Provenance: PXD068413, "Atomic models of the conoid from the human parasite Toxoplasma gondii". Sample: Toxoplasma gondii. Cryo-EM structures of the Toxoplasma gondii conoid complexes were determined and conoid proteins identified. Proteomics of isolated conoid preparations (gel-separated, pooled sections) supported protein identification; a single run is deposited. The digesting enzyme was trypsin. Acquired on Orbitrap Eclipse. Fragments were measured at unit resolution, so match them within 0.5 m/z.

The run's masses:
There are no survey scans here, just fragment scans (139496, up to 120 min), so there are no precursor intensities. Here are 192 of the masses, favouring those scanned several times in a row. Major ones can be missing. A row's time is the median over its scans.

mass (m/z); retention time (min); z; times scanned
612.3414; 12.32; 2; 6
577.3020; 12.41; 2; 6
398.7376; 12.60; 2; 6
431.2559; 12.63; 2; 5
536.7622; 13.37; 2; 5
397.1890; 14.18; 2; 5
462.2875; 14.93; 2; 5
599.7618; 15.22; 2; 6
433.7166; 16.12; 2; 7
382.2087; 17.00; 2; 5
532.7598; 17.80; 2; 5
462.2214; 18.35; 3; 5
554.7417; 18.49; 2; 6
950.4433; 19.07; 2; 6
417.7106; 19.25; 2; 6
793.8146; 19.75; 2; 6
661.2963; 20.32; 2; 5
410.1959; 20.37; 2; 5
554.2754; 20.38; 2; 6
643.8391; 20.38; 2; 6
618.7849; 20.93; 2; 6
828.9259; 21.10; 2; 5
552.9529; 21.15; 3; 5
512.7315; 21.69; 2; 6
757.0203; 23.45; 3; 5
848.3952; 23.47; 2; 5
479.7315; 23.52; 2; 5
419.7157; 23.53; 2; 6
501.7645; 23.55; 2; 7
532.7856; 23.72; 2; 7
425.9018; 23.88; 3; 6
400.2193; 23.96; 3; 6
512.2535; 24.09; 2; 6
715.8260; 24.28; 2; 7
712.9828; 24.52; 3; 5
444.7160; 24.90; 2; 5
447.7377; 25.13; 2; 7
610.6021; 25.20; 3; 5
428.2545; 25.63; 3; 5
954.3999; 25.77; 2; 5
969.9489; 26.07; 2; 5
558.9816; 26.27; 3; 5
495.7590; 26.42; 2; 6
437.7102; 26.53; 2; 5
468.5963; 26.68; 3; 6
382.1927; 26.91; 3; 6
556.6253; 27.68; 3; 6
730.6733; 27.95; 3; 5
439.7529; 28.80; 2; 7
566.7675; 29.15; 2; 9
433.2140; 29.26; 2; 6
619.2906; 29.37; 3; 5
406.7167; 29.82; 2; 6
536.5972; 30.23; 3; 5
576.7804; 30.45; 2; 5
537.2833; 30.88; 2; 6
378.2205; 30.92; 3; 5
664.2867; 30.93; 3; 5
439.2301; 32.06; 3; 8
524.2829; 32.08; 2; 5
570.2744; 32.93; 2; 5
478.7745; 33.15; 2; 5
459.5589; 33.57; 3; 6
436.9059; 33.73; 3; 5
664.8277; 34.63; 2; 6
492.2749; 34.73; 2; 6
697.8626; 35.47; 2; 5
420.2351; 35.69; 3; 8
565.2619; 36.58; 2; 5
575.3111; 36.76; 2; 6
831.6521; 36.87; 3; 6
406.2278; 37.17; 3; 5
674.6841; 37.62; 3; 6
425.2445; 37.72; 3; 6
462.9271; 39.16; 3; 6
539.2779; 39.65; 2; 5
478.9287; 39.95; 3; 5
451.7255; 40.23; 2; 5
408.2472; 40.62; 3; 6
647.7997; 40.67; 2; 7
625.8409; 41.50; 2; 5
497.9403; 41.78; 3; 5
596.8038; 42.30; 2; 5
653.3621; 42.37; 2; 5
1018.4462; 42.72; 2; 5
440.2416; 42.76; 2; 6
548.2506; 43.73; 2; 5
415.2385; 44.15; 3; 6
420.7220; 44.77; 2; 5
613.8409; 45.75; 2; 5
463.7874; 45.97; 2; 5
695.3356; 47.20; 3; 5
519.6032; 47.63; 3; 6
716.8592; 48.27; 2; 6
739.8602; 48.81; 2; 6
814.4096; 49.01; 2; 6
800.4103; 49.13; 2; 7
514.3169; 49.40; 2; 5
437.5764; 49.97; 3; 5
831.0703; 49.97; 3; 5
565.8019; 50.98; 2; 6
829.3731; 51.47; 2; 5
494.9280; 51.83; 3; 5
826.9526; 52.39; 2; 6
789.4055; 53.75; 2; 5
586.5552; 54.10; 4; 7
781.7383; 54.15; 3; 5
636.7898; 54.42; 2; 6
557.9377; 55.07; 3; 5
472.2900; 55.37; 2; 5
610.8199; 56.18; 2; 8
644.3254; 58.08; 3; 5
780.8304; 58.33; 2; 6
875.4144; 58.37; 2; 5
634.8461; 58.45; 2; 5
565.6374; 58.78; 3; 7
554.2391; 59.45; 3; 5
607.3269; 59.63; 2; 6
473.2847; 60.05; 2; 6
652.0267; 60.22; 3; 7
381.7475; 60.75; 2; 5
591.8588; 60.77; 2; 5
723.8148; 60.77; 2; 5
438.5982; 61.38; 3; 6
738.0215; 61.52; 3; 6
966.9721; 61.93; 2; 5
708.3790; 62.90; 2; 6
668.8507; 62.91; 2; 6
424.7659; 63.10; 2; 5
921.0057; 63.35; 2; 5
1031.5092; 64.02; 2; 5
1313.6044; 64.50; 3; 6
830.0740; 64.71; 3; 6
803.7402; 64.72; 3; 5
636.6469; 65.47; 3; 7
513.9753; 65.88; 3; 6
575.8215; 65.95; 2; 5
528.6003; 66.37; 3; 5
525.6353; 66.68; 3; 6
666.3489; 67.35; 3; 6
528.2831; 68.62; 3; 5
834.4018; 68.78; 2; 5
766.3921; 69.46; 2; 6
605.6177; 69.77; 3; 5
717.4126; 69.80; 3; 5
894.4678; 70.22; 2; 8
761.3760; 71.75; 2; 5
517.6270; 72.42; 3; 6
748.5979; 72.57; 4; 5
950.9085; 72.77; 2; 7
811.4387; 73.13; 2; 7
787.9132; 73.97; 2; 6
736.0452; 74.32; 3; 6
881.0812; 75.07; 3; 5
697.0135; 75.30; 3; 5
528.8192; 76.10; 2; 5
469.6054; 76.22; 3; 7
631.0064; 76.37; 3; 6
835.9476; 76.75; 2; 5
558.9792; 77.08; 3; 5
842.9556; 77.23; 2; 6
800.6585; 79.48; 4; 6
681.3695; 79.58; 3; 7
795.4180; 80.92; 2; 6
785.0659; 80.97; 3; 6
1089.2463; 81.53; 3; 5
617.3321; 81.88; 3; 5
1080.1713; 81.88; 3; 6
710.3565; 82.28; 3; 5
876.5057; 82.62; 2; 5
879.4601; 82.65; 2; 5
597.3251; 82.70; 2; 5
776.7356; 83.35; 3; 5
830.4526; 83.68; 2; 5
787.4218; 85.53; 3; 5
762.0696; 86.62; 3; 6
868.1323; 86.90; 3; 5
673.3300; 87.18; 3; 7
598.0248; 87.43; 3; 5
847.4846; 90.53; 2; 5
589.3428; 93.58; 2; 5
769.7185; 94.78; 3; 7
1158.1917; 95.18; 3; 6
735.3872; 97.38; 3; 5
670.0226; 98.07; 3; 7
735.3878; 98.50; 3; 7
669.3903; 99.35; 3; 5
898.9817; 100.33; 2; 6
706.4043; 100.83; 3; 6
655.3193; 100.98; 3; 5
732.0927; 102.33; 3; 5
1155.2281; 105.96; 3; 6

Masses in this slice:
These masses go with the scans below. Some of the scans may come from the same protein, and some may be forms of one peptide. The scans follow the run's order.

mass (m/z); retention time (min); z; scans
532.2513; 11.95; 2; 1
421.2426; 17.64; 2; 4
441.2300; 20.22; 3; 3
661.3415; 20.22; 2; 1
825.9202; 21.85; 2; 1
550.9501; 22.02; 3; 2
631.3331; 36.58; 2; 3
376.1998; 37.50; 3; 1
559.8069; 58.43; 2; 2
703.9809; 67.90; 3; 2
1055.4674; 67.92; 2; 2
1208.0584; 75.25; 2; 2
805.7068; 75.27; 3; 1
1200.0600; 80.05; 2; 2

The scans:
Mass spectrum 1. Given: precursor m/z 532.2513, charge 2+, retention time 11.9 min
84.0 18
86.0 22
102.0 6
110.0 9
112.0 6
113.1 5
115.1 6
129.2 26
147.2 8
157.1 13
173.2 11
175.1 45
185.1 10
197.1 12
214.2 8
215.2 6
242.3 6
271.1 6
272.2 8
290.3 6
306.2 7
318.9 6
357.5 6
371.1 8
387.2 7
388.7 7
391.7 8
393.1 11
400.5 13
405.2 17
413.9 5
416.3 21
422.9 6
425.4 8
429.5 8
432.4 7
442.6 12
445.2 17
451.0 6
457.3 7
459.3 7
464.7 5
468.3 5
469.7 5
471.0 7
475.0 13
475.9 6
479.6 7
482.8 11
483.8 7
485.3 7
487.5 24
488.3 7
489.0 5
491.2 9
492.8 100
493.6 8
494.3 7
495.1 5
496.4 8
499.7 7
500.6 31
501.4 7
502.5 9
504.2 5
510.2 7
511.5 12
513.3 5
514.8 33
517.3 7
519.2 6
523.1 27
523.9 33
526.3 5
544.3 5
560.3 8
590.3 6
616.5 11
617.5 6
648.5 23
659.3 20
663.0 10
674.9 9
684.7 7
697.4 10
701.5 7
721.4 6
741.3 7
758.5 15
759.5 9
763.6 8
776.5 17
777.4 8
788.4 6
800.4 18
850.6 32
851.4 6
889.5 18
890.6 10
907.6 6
Plausible peptides:
1) GRSDNEVMR | 99%
From: glutamate dehydrogenase (NADP(+)) (TGME49_293180, A0A125YZM4)
Peak annotations:
* 175.1 = y1
* 306.2 = y2
* 405.2 = y3
* 648.5 = y5
* 850.6 = y7
* 214.2 = b2
* 416.3 = b4
* 659.3 = b6
* 758.5 = b7
* 889.5 = b8
* 197.1 = b2-NH3
* 513.3 = b5-NH3
* 759.5 = b7 M+1
* 851.4 = y7 M+1
* 890.6 = b8 M+1

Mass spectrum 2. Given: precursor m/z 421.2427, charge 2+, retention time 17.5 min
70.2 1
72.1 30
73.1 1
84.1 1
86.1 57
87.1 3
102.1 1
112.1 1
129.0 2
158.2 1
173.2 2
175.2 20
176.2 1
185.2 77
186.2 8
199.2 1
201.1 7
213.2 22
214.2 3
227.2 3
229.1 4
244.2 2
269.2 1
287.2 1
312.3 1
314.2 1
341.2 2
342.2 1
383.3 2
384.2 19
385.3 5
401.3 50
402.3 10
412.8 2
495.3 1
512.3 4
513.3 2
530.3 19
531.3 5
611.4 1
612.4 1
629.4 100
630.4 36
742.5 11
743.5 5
Plausible peptides:
1) VIVEPER | 85%
From: glutamate dehydrogenase (NADP(+)) (TGME49_293180, A0A125YZM4)
Peak annotations:
* 175.2 = y1
* 401.3 = y3
* 530.3 = y4
* 629.4 = y5
* 742.5 = y6
* 213.2 = b2
* 384.2 = y3-NH3
* 512.3 = y4-H2O
* 185.2 = a2
* 86.1 = immonium L/I
* 385.3 = y3-NH3 M+1
* 402.3 = y3 M+1
* 531.3 = y4 M+1
* 630.4 = y5 M+1
* 743.5 = y6 M+1

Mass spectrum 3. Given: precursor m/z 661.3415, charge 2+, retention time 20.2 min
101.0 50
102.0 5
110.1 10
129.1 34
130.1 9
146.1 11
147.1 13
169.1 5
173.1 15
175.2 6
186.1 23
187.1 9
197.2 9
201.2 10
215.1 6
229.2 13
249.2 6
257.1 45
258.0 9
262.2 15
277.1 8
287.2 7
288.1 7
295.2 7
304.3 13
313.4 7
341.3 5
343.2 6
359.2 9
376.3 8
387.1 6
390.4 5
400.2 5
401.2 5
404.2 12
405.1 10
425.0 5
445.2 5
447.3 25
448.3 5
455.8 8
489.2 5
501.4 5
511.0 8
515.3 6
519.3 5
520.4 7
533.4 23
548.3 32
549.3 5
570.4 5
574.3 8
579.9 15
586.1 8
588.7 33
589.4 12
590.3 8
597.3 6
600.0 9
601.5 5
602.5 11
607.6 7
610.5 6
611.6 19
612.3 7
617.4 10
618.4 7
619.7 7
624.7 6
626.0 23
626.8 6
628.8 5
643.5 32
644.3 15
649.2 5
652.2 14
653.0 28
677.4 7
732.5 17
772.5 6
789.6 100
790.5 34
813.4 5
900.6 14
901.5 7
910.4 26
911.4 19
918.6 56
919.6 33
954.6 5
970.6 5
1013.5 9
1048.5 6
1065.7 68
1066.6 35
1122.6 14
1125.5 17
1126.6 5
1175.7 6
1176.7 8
Plausible peptides:
1) AGQFEGALTGKDK | 99%
From: glutamate dehydrogenase (NADP(+)) (TGME49_293180, A0A125YZM4)
Peak annotations:
* 147.1 = y1
* 262.2 = y2
* 390.4 = y3
* 447.3 = y4
* 548.3 = y5
* 732.5 = y7
* 789.6 = y8
* 918.6 = y9
* 1065.7 = y10
* 626.0 = y12²⁺
* 129.1 = b2
* 257.1 = b3
* 404.2 = b4
* 590.3 = b6
* 772.5 = y8-NH3
* 900.6 = y9-H2O
* 1048.5 = y10-NH3
* 1176.7 = y11-NH3
* 515.3 = b5-H2O
* 229.2 = a3
* 376.3 = a4
* 533.4 = b5 or y10²⁺
* 588.7 = b12²⁺ or y11-H2O²⁺
* 448.3 = y4 M+1
* 549.3 = y5 M+1
* 790.5 = y8 M+1
* 919.6 = y9 M+1
* 1066.6 = y10 M+1

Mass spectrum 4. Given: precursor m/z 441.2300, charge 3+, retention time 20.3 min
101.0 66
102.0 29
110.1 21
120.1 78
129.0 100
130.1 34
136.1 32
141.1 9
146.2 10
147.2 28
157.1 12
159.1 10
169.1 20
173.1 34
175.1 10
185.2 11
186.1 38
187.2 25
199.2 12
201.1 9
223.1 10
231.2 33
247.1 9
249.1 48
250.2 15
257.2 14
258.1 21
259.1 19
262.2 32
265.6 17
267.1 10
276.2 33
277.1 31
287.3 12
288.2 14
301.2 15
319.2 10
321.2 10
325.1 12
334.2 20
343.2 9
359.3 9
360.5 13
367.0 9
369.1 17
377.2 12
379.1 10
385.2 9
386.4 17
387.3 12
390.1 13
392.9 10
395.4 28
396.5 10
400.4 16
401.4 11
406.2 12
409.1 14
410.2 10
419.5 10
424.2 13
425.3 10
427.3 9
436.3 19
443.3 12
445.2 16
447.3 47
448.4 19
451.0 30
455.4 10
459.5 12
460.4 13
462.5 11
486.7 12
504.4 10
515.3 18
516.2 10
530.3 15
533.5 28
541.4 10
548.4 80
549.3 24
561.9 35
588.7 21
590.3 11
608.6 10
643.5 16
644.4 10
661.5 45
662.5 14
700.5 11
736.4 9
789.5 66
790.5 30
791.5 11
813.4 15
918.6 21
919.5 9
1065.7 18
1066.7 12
Same neutral mass as scan 3, in a different charge state and at about the same time. The peaks in common include scan 3's b3, b6, y1, y2, y4, y5, y8 and y9.
Plausible peptides:
1) AGQFEGALTGKDK | 99%
From: glutamate dehydrogenase (NADP(+)) (TGME49_293180, A0A125YZM4)
Peak annotations:
* 147.2 = y1
* 262.2 = y2
* 447.3 = y4
* 548.4 = y5
* 661.5 = y6
* 367.0 = y7²⁺
* 789.5 = y8
* 395.4 = y8²⁺
* 918.6 = y9
* 533.5 = y10²⁺
* 129.0 = b2
* 257.2 = b3
* 590.3 = b6
* 530.3 = y5-H2O
* 515.3 = b5-H2O
* 120.1 = immonium F
* 448.4 = y4 M+1
* 549.3 = y5 M+1
* 662.5 = y6 M+1
* 790.5 = y8 M+1
* 919.5 = y9 M+1

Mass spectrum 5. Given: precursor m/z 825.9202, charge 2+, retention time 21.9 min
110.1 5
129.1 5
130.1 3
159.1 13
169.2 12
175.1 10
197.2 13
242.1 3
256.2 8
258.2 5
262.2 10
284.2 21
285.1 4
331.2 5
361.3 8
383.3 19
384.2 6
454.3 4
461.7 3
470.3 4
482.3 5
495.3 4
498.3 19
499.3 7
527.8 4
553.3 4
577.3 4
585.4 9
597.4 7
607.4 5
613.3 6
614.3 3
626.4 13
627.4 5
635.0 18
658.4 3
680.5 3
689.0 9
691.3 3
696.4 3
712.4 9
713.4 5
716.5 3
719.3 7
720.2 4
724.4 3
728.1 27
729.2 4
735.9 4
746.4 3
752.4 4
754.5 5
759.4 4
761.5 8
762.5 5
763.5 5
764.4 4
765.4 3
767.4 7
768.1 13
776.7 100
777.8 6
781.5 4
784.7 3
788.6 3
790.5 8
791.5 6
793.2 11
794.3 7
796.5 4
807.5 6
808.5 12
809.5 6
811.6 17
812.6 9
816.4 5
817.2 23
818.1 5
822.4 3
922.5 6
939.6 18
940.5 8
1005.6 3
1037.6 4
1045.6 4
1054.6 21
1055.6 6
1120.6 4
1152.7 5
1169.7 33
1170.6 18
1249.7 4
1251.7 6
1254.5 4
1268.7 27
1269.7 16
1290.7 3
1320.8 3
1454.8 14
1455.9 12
Plausible peptides:
1) VPWVDDQGKQHVSR | 99%
From: glutamate dehydrogenase (NADP(+)) (TGME49_293180, A0A125YZM4)
Peak annotations:
* 175.1 = y1
* 262.2 = y2
* 361.3 = y3
* 498.3 = y4
* 626.4 = y5
* 754.5 = y6
* 811.6 = y7
* 939.6 = y8
* 1054.6 = y9
* 527.8 = y9²⁺
* 1169.7 = y10
* 585.4 = y10²⁺
* 1268.7 = y11
* 635.0 = y11²⁺
* 1454.8 = y12
* 728.1 = y12²⁺
* 776.7 = y13²⁺
* 197.2 = b2
* 383.3 = b3
* 482.3 = b4
* 597.4 = b5
* 712.4 = b6
* 1290.7 = b11
* 922.5 = y8-NH3
* 1037.6 = y9-NH3
* 1152.7 = y10-NH3
* 1251.7 = y11-NH3
* 822.4 = b7-H2O
* 169.2 = a2
* 454.3 = a4
* 817.2 = prec-H2O²⁺
* 110.1 = immonium H
* 159.1 = immonium W
* 384.2 = b3 M+1
* 499.3 = y4 M+1
* 627.4 = y5 M+1
* 713.4 = b6 M+1
* 812.6 = y7 M+1
* 940.5 = y8 M+1
* 1055.6 = y9 M+1
* 1170.6 = y10 M+1
* 1269.7 = y11 M+1
* 1455.9 = y12 M+1

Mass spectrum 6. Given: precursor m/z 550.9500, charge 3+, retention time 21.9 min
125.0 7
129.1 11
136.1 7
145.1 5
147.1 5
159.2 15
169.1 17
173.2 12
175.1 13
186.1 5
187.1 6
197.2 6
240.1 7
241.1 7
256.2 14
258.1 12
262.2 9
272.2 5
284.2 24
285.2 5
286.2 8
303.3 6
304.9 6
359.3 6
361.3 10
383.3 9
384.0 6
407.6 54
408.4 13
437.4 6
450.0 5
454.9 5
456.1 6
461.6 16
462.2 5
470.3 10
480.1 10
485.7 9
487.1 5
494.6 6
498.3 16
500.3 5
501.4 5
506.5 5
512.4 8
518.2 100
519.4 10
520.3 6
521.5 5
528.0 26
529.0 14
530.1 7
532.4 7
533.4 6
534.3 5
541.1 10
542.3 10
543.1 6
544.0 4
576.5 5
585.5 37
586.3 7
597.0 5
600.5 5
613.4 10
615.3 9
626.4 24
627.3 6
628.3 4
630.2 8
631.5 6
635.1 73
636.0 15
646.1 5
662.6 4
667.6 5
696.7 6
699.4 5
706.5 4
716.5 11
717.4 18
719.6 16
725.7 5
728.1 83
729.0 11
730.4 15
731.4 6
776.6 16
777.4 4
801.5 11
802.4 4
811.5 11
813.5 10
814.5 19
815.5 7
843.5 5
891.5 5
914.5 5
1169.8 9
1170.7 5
The same neutral mass as scan 5, at another charge and at about the same time. Recurring here: that scan's y5, y7, y9²⁺, y10, y10²⁺, y11²⁺, y12²⁺ and y13²⁺.
Plausible peptides:
1) VPWVDDQGKQHVSR | 99%
From: glutamate dehydrogenase (NADP(+)) (TGME49_293180, A0A125YZM4)
Peak annotations:
* 175.1 = y1
* 262.2 = y2
* 361.3 = y3
* 498.3 = y4
* 626.4 = y5
* 811.5 = y7
* 470.3 = y8²⁺
* 528.0 = y9²⁺
* 1169.8 = y10
* 585.5 = y10²⁺
* 635.1 = y11²⁺
* 728.1 = y12²⁺
* 485.7 = y12³⁺
* 776.6 = y13²⁺
* 518.2 = y13³⁺
* 197.2 = b2
* 383.3 = b3
* 646.1 = b11²⁺
* 169.1 = a2
* 159.2 = immonium W
* 627.3 = y5 M+1
* 1170.7 = y10 M+1

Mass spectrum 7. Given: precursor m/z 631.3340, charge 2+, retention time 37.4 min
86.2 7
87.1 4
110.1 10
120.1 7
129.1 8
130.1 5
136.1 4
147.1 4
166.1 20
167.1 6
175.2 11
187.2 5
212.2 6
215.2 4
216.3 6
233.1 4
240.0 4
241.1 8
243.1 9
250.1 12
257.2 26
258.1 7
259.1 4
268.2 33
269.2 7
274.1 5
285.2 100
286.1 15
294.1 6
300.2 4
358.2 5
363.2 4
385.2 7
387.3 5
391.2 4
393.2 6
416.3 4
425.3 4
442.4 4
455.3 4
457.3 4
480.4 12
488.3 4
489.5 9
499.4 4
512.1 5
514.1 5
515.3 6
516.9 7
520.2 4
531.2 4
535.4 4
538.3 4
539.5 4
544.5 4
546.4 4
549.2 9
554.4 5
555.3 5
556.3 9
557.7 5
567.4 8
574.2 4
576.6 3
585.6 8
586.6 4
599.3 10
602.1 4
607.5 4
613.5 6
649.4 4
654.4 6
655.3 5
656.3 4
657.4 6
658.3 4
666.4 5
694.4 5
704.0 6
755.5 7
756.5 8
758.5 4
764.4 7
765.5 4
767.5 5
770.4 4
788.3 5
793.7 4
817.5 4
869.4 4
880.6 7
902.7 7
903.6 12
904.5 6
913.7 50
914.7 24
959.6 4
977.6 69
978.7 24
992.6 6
Plausible peptides:
1) FHPSVTLSVM(ox)K | 99%
From: glutamate dehydrogenase (NADP(+)) (TGME49_293180, A0A125YZM4)
Peak annotations:
* 147.1 = y1
* 294.1 = y2
* 393.2 = y3
* 480.4 = y4
* 694.4 = y6
* 880.6 = y8
* 977.6 = y9
* 489.5 = y9²⁺
* 285.2 = b2
* 129.1 = y1-H2O
* 959.6 = y9-H2O
* 764.4 = b7-H2O
* 257.2 = a2
* 86.2 = immonium L/I
* 110.1 = immonium H
* 765.5 = b7-H2O M+1
* 978.7 = y9 M+1

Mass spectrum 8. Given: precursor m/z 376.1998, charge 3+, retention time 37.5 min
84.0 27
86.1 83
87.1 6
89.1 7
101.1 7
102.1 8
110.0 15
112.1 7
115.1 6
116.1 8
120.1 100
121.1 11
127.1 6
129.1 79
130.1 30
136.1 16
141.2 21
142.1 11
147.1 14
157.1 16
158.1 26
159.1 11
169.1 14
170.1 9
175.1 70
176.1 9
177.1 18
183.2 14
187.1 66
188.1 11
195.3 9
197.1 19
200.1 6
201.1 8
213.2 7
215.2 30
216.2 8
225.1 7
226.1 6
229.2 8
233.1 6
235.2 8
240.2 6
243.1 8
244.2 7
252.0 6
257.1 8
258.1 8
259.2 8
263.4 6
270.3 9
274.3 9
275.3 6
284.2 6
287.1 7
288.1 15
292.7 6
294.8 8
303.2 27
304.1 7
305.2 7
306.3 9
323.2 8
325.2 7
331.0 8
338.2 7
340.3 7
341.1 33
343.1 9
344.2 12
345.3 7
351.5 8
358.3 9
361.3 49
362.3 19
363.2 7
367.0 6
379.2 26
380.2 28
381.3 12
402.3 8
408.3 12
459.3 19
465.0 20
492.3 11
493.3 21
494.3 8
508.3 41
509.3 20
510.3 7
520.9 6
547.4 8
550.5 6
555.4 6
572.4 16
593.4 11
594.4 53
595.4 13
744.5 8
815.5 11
Plausible peptides:
1) DVPAGDIGVGAR | 99%
From: glutamate dehydrogenase (NADP(+)) (TGME49_293180, A0A125YZM4)
Peak annotations:
* 175.1 = y1
* 303.2 = y3
* 402.3 = y4
* 459.3 = y5
* 572.4 = y6
* 344.2 = y7²⁺
* 744.5 = y8
* 815.5 = y9
* 408.3 = y9²⁺
* 215.2 = b2
* 229.2 = y2-NH3
* 197.1 = b2-H2O
* 187.1 = a2
* 284.2 = a3
* 86.1 = immonium L/I

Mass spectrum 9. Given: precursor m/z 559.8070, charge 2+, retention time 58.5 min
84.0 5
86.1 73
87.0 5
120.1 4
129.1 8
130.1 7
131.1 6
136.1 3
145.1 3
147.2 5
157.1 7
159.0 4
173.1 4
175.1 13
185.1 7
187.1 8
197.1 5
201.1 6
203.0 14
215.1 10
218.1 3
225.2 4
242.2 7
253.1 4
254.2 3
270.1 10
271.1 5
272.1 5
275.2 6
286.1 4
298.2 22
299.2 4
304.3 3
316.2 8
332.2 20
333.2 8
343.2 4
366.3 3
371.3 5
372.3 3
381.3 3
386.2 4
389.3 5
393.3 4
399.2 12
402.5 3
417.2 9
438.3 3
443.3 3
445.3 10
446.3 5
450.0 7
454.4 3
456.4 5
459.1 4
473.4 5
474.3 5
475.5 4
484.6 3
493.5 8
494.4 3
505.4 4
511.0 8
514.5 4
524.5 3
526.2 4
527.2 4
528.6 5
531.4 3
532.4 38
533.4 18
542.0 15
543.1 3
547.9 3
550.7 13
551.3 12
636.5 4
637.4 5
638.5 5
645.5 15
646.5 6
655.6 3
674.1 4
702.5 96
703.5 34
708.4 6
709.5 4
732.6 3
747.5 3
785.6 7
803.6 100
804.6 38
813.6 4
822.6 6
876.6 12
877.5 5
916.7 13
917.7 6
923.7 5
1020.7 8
Plausible peptides:
1) N(deam)SLTGLSIGGAK | 98%
From: glutamate dehydrogenase (NADP(+)) (TGME49_293180, A0A125YZM4)
Peak annotations:
* 147.2 = y1
* 275.2 = y3
* 332.2 = y4
* 445.3 = y5
* 532.4 = y6
* 645.5 = y7
* 702.5 = y8
* 803.6 = y9
* 916.7 = y10
* 203.0 = b2
* 316.2 = b3
* 417.2 = b4
* 474.3 = b5
* 129.1 = y1-H2O
* 514.5 = y6-H2O
* 785.6 = y9-H2O
* 493.5 = y11-H2O²⁺
* 185.1 = b2-H2O
* 298.2 = b3-H2O
* 399.2 = b4-H2O
* 456.4 = b5-H2O
* 175.1 = a2
* 389.3 = a4
* 550.7 = prec-H2O²⁺
* 86.1 = immonium L/I
* 533.4 = y6 M+1
* 703.5 = y8 M+1
* 804.6 = y9 M+1
* 917.7 = y10 M+1

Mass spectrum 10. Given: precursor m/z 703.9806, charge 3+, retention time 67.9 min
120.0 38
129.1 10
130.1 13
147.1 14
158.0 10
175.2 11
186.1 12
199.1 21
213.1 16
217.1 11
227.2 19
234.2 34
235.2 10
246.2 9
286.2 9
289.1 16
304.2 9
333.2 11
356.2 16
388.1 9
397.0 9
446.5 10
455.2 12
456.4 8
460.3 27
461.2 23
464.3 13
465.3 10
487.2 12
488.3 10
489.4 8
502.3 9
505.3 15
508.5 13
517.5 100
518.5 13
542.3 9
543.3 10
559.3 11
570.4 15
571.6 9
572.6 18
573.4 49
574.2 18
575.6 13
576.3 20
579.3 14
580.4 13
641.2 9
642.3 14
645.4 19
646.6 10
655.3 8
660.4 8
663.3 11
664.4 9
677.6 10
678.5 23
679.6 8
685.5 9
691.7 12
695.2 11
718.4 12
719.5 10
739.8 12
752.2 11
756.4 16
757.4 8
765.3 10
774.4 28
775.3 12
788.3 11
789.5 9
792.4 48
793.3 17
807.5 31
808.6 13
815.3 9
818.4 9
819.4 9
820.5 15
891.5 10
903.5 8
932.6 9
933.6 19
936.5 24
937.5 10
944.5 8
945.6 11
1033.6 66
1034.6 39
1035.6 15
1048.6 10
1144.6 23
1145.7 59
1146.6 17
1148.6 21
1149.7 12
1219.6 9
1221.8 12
Plausible peptides:
1) C(cam)QSEASEVADPEEVDAFVK | 99%
From: glutamate dehydrogenase (NADP(+)) (TGME49_293180, A0A125YZM4)
Peak annotations:
* 147.1 = y1
* 246.2 = y2
* 464.3 = y4
* 579.3 = y5
* 678.5 = y6
* 807.5 = y7
* 936.5 = y8
* 1033.6 = y9
* 517.5 = y9²⁺
* 1148.6 = y10
* 1219.6 = y11
* 505.3 = b4
* 576.3 = b5
* 663.3 = b6
* 792.4 = b7
* 891.5 = b8
* 487.2 = b4-H2O
* 559.3 = b5-NH3
* 774.4 = b7-H2O
* 120.0 = immonium F
* 679.6 = y6 M+1
* 793.3 = b7 M+1
* 808.6 = y7 M+1
* 937.5 = y8 M+1
* 1034.6 = y9 M+1
* 1149.7 = y10 M+1

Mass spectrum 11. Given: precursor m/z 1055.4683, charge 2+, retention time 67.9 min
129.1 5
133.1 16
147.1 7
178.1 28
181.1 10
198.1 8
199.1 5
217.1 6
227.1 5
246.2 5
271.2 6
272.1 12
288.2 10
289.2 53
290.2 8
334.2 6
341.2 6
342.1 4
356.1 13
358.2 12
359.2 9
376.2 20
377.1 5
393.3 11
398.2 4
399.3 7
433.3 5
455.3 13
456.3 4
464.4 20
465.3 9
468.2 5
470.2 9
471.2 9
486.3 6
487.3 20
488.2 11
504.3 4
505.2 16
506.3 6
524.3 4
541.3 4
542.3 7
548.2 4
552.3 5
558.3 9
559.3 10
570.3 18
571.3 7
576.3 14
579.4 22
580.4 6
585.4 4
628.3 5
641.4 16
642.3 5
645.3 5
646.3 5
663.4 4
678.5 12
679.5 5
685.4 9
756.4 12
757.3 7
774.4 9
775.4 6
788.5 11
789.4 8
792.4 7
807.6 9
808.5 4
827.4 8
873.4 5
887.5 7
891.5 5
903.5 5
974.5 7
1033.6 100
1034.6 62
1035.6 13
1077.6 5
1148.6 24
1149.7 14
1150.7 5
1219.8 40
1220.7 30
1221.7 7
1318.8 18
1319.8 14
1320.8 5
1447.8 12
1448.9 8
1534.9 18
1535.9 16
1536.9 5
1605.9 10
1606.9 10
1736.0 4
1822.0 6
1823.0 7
Same neutral mass as scan 10, in a different charge state and at about the same time. The peaks in common include that scan's y2, y4, y5, y6, y7, y9, y10 and y11.
Plausible peptides:
1) C(cam)QSEASEVADPEEVDAFVK | 99%
From: glutamate dehydrogenase (NADP(+)) (TGME49_293180, A0A125YZM4)
Peak annotations:
* 147.1 = y1
* 246.2 = y2
* 393.3 = y3
* 464.4 = y4
* 579.4 = y5
* 678.5 = y6
* 807.6 = y7
* 1033.6 = y9
* 1148.6 = y10
* 1219.8 = y11
* 1318.8 = y12
* 1447.8 = y13
* 1534.9 = y14
* 1605.9 = y15
* 1822.0 = y17
* 289.2 = b2
* 376.2 = b3
* 505.2 = b4
* 576.3 = b5
* 663.4 = b6
* 792.4 = b7
* 891.5 = b8
* 1077.6 = b10
* 129.1 = y1-H2O
* 271.2 = b2-H2O
* 272.1 = b2-NH3
* 358.2 = b3-H2O
* 487.3 = b4-H2O
* 558.3 = b5-H2O
* 559.3 = b5-NH3
* 645.3 = b6-H2O
* 774.4 = b7-H2O
* 873.4 = b8-H2O
* 133.1 = a1
* 548.2 = a5
* 377.1 = b3 M+1
* 465.3 = y4 M+1
* 506.3 = b4 M+1
* 580.4 = y5 M+1
* 679.5 = y6 M+1
* 808.5 = y7 M+1
* 1034.6 = y9 M+1
* 1149.7 = y10 M+1
* 1220.7 = y11 M+1
* 1319.8 = y12 M+1
* 1448.9 = y13 M+1
* 1535.9 = y14 M+1
* 1606.9 = y15 M+1
* 1823.0 = y17 M+1

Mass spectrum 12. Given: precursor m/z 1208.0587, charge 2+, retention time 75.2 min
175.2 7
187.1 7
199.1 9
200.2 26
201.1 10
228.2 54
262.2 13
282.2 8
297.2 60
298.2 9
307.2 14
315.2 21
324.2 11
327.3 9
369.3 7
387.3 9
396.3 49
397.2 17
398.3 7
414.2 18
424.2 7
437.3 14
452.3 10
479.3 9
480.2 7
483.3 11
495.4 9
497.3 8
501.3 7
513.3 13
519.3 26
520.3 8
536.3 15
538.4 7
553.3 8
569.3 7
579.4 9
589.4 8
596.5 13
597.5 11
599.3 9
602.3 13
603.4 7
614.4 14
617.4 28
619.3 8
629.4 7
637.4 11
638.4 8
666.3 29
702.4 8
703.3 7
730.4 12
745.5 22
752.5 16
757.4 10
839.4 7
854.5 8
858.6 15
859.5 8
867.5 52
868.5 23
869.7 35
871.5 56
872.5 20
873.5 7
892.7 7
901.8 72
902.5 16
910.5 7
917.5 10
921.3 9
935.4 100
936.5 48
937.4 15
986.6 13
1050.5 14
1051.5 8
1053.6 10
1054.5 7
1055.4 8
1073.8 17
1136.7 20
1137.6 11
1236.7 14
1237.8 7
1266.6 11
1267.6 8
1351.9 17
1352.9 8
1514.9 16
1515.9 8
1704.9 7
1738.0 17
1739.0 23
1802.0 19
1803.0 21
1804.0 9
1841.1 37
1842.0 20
Plausible peptides:
1) NLSVVTPPELVTDDPGDM(ox)PDC(cam)K | 99%
From: glutamate dehydrogenase (NADP(+)) (TGME49_293180, A0A125YZM4)
Peak annotations:
* 307.2 = y2
* 519.3 = y4
* 666.3 = y5
* 935.4 = y8
* 1266.6 = y11
* 1704.9 = y15
* 901.8 = y16²⁺
* 228.2 = b2
* 315.2 = b3
* 414.2 = b4
* 513.3 = b5
* 614.4 = b6
* 501.3 = y4-H2O
* 917.5 = y8-H2O
* 297.2 = b3-H2O
* 396.3 = b4-H2O
* 495.4 = b5-H2O
* 596.5 = b6-H2O
* 200.2 = a2
* 1050.5 = y9 or b10
* 520.3 = y4 M+1
* 936.5 = y8 M+1
* 1267.6 = y11 M+1

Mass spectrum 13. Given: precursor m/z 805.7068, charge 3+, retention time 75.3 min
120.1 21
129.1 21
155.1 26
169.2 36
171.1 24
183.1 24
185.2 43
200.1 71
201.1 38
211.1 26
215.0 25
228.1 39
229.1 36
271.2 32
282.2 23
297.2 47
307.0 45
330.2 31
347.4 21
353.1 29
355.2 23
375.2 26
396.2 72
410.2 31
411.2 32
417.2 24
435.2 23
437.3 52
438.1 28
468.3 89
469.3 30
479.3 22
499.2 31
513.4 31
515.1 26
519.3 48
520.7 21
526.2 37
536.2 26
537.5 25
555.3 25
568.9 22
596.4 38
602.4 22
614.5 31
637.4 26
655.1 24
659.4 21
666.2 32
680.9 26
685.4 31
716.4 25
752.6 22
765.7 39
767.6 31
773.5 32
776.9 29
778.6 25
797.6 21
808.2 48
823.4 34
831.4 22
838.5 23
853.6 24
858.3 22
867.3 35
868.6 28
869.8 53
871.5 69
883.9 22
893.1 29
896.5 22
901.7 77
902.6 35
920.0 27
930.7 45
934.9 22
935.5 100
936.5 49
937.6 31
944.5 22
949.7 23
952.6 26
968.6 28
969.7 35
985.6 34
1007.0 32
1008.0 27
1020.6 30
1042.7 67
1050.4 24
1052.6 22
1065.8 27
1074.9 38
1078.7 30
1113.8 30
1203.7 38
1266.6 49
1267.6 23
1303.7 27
The same neutral mass as scan 12, in a different charge state and at about the same time. The peaks in common include that scan's b5, b6, y2, y4, y5, y8, y11 and y16²⁺.
Plausible peptides:
1) NLSVVTPPELVTDDPGDM(ox)PDC(cam)K | 99%
From: glutamate dehydrogenase (NADP(+)) (TGME49_293180, A0A125YZM4)
Peak annotations:
* 307.0 = y2
* 519.3 = y4
* 666.2 = y5
* 838.5 = y7
* 935.5 = y8
* 468.3 = y8²⁺
* 1050.4 = y9
* 1266.6 = y11
* 901.7 = y16²⁺
* 228.1 = b2
* 513.4 = b5
* 614.5 = b6
* 129.1 = y1-H2O
* 211.1 = b2-NH3
* 200.1 = a2
* 936.5 = y8 M+1
* 1267.6 = y11 M+1

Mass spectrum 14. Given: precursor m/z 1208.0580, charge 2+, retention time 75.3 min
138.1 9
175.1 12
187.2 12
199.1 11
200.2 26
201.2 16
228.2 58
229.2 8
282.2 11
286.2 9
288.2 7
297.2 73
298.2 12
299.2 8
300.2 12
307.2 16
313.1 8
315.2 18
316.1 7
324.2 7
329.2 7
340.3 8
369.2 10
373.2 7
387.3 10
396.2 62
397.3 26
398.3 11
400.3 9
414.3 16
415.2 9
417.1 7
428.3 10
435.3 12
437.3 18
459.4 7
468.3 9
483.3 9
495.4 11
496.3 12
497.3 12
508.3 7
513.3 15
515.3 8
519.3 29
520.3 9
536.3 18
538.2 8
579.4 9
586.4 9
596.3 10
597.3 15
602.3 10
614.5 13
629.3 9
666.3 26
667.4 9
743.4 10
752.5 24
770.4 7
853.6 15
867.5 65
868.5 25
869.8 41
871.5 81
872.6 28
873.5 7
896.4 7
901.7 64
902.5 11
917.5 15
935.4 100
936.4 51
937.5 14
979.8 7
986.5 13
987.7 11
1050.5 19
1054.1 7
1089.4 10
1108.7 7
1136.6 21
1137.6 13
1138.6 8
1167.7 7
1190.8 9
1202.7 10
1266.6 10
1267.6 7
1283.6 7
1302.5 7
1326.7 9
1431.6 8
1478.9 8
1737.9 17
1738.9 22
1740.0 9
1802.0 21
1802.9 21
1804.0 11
The same precursor as scan 12 and at about the same time. Shared peaks include scan 12's b5, b6, y2, y4, y5, y8, y11 and y16²⁺.
Plausible peptides:
1) NLSVVTPPELVTDDPGDM(ox)PDC(cam)K | 99%
From: glutamate dehydrogenase (NADP(+)) (TGME49_293180, A0A125YZM4)
Peak annotations:
* 307.2 = y2
* 519.3 = y4
* 666.3 = y5
* 935.4 = y8
* 1266.6 = y11
* 1802.0 = y16
* 901.7 = y16²⁺
* 228.2 = b2
* 315.2 = b3
* 414.3 = b4
* 513.3 = b5
* 614.5 = b6
* 297.2 = b3-H2O
* 396.2 = b4-H2O
* 495.4 = b5-H2O
* 496.3 = b5-NH3
* 596.3 = b6-H2O
* 597.3 = b6-NH3
* 200.2 = a2
* 586.4 = a6
* 1050.5 = y9 or b10
* 520.3 = y4 M+1
* 667.4 = y5 M+1
* 936.4 = y8 M+1
* 1267.6 = y11 M+1
* 1802.9 = y16 M+1

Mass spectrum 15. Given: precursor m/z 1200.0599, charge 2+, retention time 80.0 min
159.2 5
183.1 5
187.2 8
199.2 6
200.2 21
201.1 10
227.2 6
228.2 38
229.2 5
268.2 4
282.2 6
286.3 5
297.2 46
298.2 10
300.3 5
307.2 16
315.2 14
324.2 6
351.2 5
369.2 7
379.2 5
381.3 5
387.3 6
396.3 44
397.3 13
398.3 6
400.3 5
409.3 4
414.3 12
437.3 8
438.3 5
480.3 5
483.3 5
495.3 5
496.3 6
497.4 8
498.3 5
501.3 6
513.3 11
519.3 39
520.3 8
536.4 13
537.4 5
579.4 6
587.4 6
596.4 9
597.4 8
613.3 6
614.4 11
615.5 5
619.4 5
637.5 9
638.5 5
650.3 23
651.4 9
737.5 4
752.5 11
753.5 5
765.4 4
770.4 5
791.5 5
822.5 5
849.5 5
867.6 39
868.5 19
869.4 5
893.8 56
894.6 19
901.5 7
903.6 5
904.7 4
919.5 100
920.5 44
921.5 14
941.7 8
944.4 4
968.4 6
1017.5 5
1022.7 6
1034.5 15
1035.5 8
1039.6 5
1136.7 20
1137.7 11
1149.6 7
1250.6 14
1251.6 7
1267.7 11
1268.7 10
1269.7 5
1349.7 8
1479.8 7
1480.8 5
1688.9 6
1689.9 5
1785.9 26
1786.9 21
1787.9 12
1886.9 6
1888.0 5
Relative to scan 13, the neutral mass is about 15.99 Da lighter. Recurring here: that scan's b2, b5, b6, y2 and y4. Shifted by that mass: that scan's y5 to 650.3, y7 to 822.5, y8 to 919.5, y9 to 1034.5, y11 to 1250.6.
Plausible peptides:
1) NLSVVTPPELVTDDPGDMPDC(cam)K | 98%
From: glutamate dehydrogenase (NADP(+)) (TGME49_293180, A0A125YZM4)
Peak annotations:
* 307.2 = y2
* 519.3 = y4
* 650.3 = y5
* 765.4 = y6
* 822.5 = y7
* 919.5 = y8
* 1034.5 = y9
* 1250.6 = y11
* 1349.7 = y12
* 1688.9 = y15
* 1785.9 = y16
* 893.8 = y16²⁺
* 1886.9 = y17
* 228.2 = b2
* 315.2 = b3
* 414.3 = b4
* 513.3 = b5
* 614.4 = b6
* 1480.8 = b14
* 501.3 = y4-H2O
* 297.2 = b3-H2O
* 396.3 = b4-H2O
* 495.3 = b5-H2O
* 496.3 = b5-NH3
* 596.4 = b6-H2O
* 791.5 = b8-NH3
* 200.2 = a2
* 1022.7 = a10
* 520.3 = y4 M+1
* 615.5 = b6 M+1
* 651.4 = y5 M+1
* 920.5 = y8 M+1
* 1035.5 = y9 M+1
* 1251.6 = y11 M+1
* 1689.9 = y15 M+1
* 1786.9 = y16 M+1
* 1888.0 = y17 M+1

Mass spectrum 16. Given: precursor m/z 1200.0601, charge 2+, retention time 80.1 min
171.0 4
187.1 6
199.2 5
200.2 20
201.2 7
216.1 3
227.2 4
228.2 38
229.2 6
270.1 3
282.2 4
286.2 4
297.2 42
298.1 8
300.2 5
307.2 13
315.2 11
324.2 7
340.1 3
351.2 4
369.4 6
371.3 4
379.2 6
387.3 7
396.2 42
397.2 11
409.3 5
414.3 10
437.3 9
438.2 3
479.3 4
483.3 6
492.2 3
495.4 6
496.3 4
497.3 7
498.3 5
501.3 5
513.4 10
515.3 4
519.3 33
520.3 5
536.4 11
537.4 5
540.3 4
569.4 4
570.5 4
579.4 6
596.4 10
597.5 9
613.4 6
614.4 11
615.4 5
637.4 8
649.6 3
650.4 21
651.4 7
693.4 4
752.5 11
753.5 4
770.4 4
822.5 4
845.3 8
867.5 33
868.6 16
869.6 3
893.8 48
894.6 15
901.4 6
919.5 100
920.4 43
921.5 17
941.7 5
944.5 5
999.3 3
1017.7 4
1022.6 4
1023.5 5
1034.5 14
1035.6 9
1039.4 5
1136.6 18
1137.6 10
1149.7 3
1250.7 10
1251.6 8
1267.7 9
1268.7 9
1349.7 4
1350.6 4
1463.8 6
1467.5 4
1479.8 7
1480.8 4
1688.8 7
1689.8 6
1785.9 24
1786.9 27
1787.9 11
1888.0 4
The same precursor as scan 15 and at about the same time. Recurring here: scan 15's y5, y7, y8, y9, y12, y15, y16 and y16²⁺.
Plausible peptides:
1) NLSVVTPPELVTDDPGDMPDC(cam)K | 99%
From: glutamate dehydrogenase (NADP(+)) (TGME49_293180, A0A125YZM4)
Peak annotations:
* 307.2 = y2
* 519.3 = y4
* 650.4 = y5
* 822.5 = y7
* 919.5 = y8
* 1034.5 = y9
* 1349.7 = y12
* 1688.8 = y15
* 845.3 = y15²⁺
* 1785.9 = y16
* 893.8 = y16²⁺
* 228.2 = b2
* 315.2 = b3
* 414.3 = b4
* 513.4 = b5
* 614.4 = b6
* 1149.7 = b11
* 1480.8 = b14
* 501.3 = y4-H2O
* 901.4 = y8-H2O
* 297.2 = b3-H2O
* 396.2 = b4-H2O
* 495.4 = b5-H2O
* 596.4 = b6-H2O
* 693.4 = b7-H2O
* 1463.8 = b14-NH3
* 200.2 = a2
* 1250.7 = y11 or b12
* 520.3 = y4 M+1
* 615.4 = b6 M+1
* 651.4 = y5 M+1
* 920.4 = y8 M+1
* 1035.6 = y9 M+1
* 1350.6 = y12 M+1
* 1689.8 = y15 M+1
* 1786.9 = y16 M+1

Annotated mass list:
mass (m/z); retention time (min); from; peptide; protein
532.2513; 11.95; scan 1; GRSDNEVMR; glutamate dehydrogenase (NADP(+)) (A0A125YZM4)
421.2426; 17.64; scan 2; VIVEPER; glutamate dehydrogenase (NADP(+)) (A0A125YZM4)
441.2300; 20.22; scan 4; AGQFEGALTGKDK; glutamate dehydrogenase (NADP(+)) (A0A125YZM4)
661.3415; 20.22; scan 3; AGQFEGALTGKDK; glutamate dehydrogenase (NADP(+)) (A0A125YZM4)
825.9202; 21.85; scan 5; VPWVDDQGKQHVSR; glutamate dehydrogenase (NADP(+)) (A0A125YZM4)
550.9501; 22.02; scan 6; VPWVDDQGKQHVSR; glutamate dehydrogenase (NADP(+)) (A0A125YZM4)
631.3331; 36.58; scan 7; FHPSVTLSVM(ox)K; glutamate dehydrogenase (NADP(+)) (A0A125YZM4)
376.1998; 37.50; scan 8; DVPAGDIGVGAR; glutamate dehydrogenase (NADP(+)) (A0A125YZM4)
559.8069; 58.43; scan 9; N(deam)SLTGLSIGGAK; glutamate dehydrogenase (NADP(+)) (A0A125YZM4)
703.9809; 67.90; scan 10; C(cam)QSEASEVADPEEVDAFVK; glutamate dehydrogenase (NADP(+)) (A0A125YZM4)
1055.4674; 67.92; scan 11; C(cam)QSEASEVADPEEVDAFVK; glutamate dehydrogenase (NADP(+)) (A0A125YZM4)
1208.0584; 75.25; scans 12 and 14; NLSVVTPPELVTDDPGDM(ox)PDC(cam)K; glutamate dehydrogenase (NADP(+)) (A0A125YZM4)
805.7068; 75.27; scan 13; NLSVVTPPELVTDDPGDM(ox)PDC(cam)K; glutamate dehydrogenase (NADP(+)) (A0A125YZM4)
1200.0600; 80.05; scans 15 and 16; NLSVVTPPELVTDDPGDMPDC(cam)K; glutamate dehydrogenase (NADP(+)) (A0A125YZM4)

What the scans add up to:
- Scans 1, 2, 3, 4, 5, 6, 7, 8, 9, 10, 11, 12, 13, 14, 15 and 16: 9 peptides of glutamate dehydrogenase (NADP(+)) (TGME49_293180, A0A125YZM4). These scans cover residues 95-116, 121-139, 178-184, 190-203, 222-232, 242-253, 262-270, 288-299 and 313-325 of its 578 residues.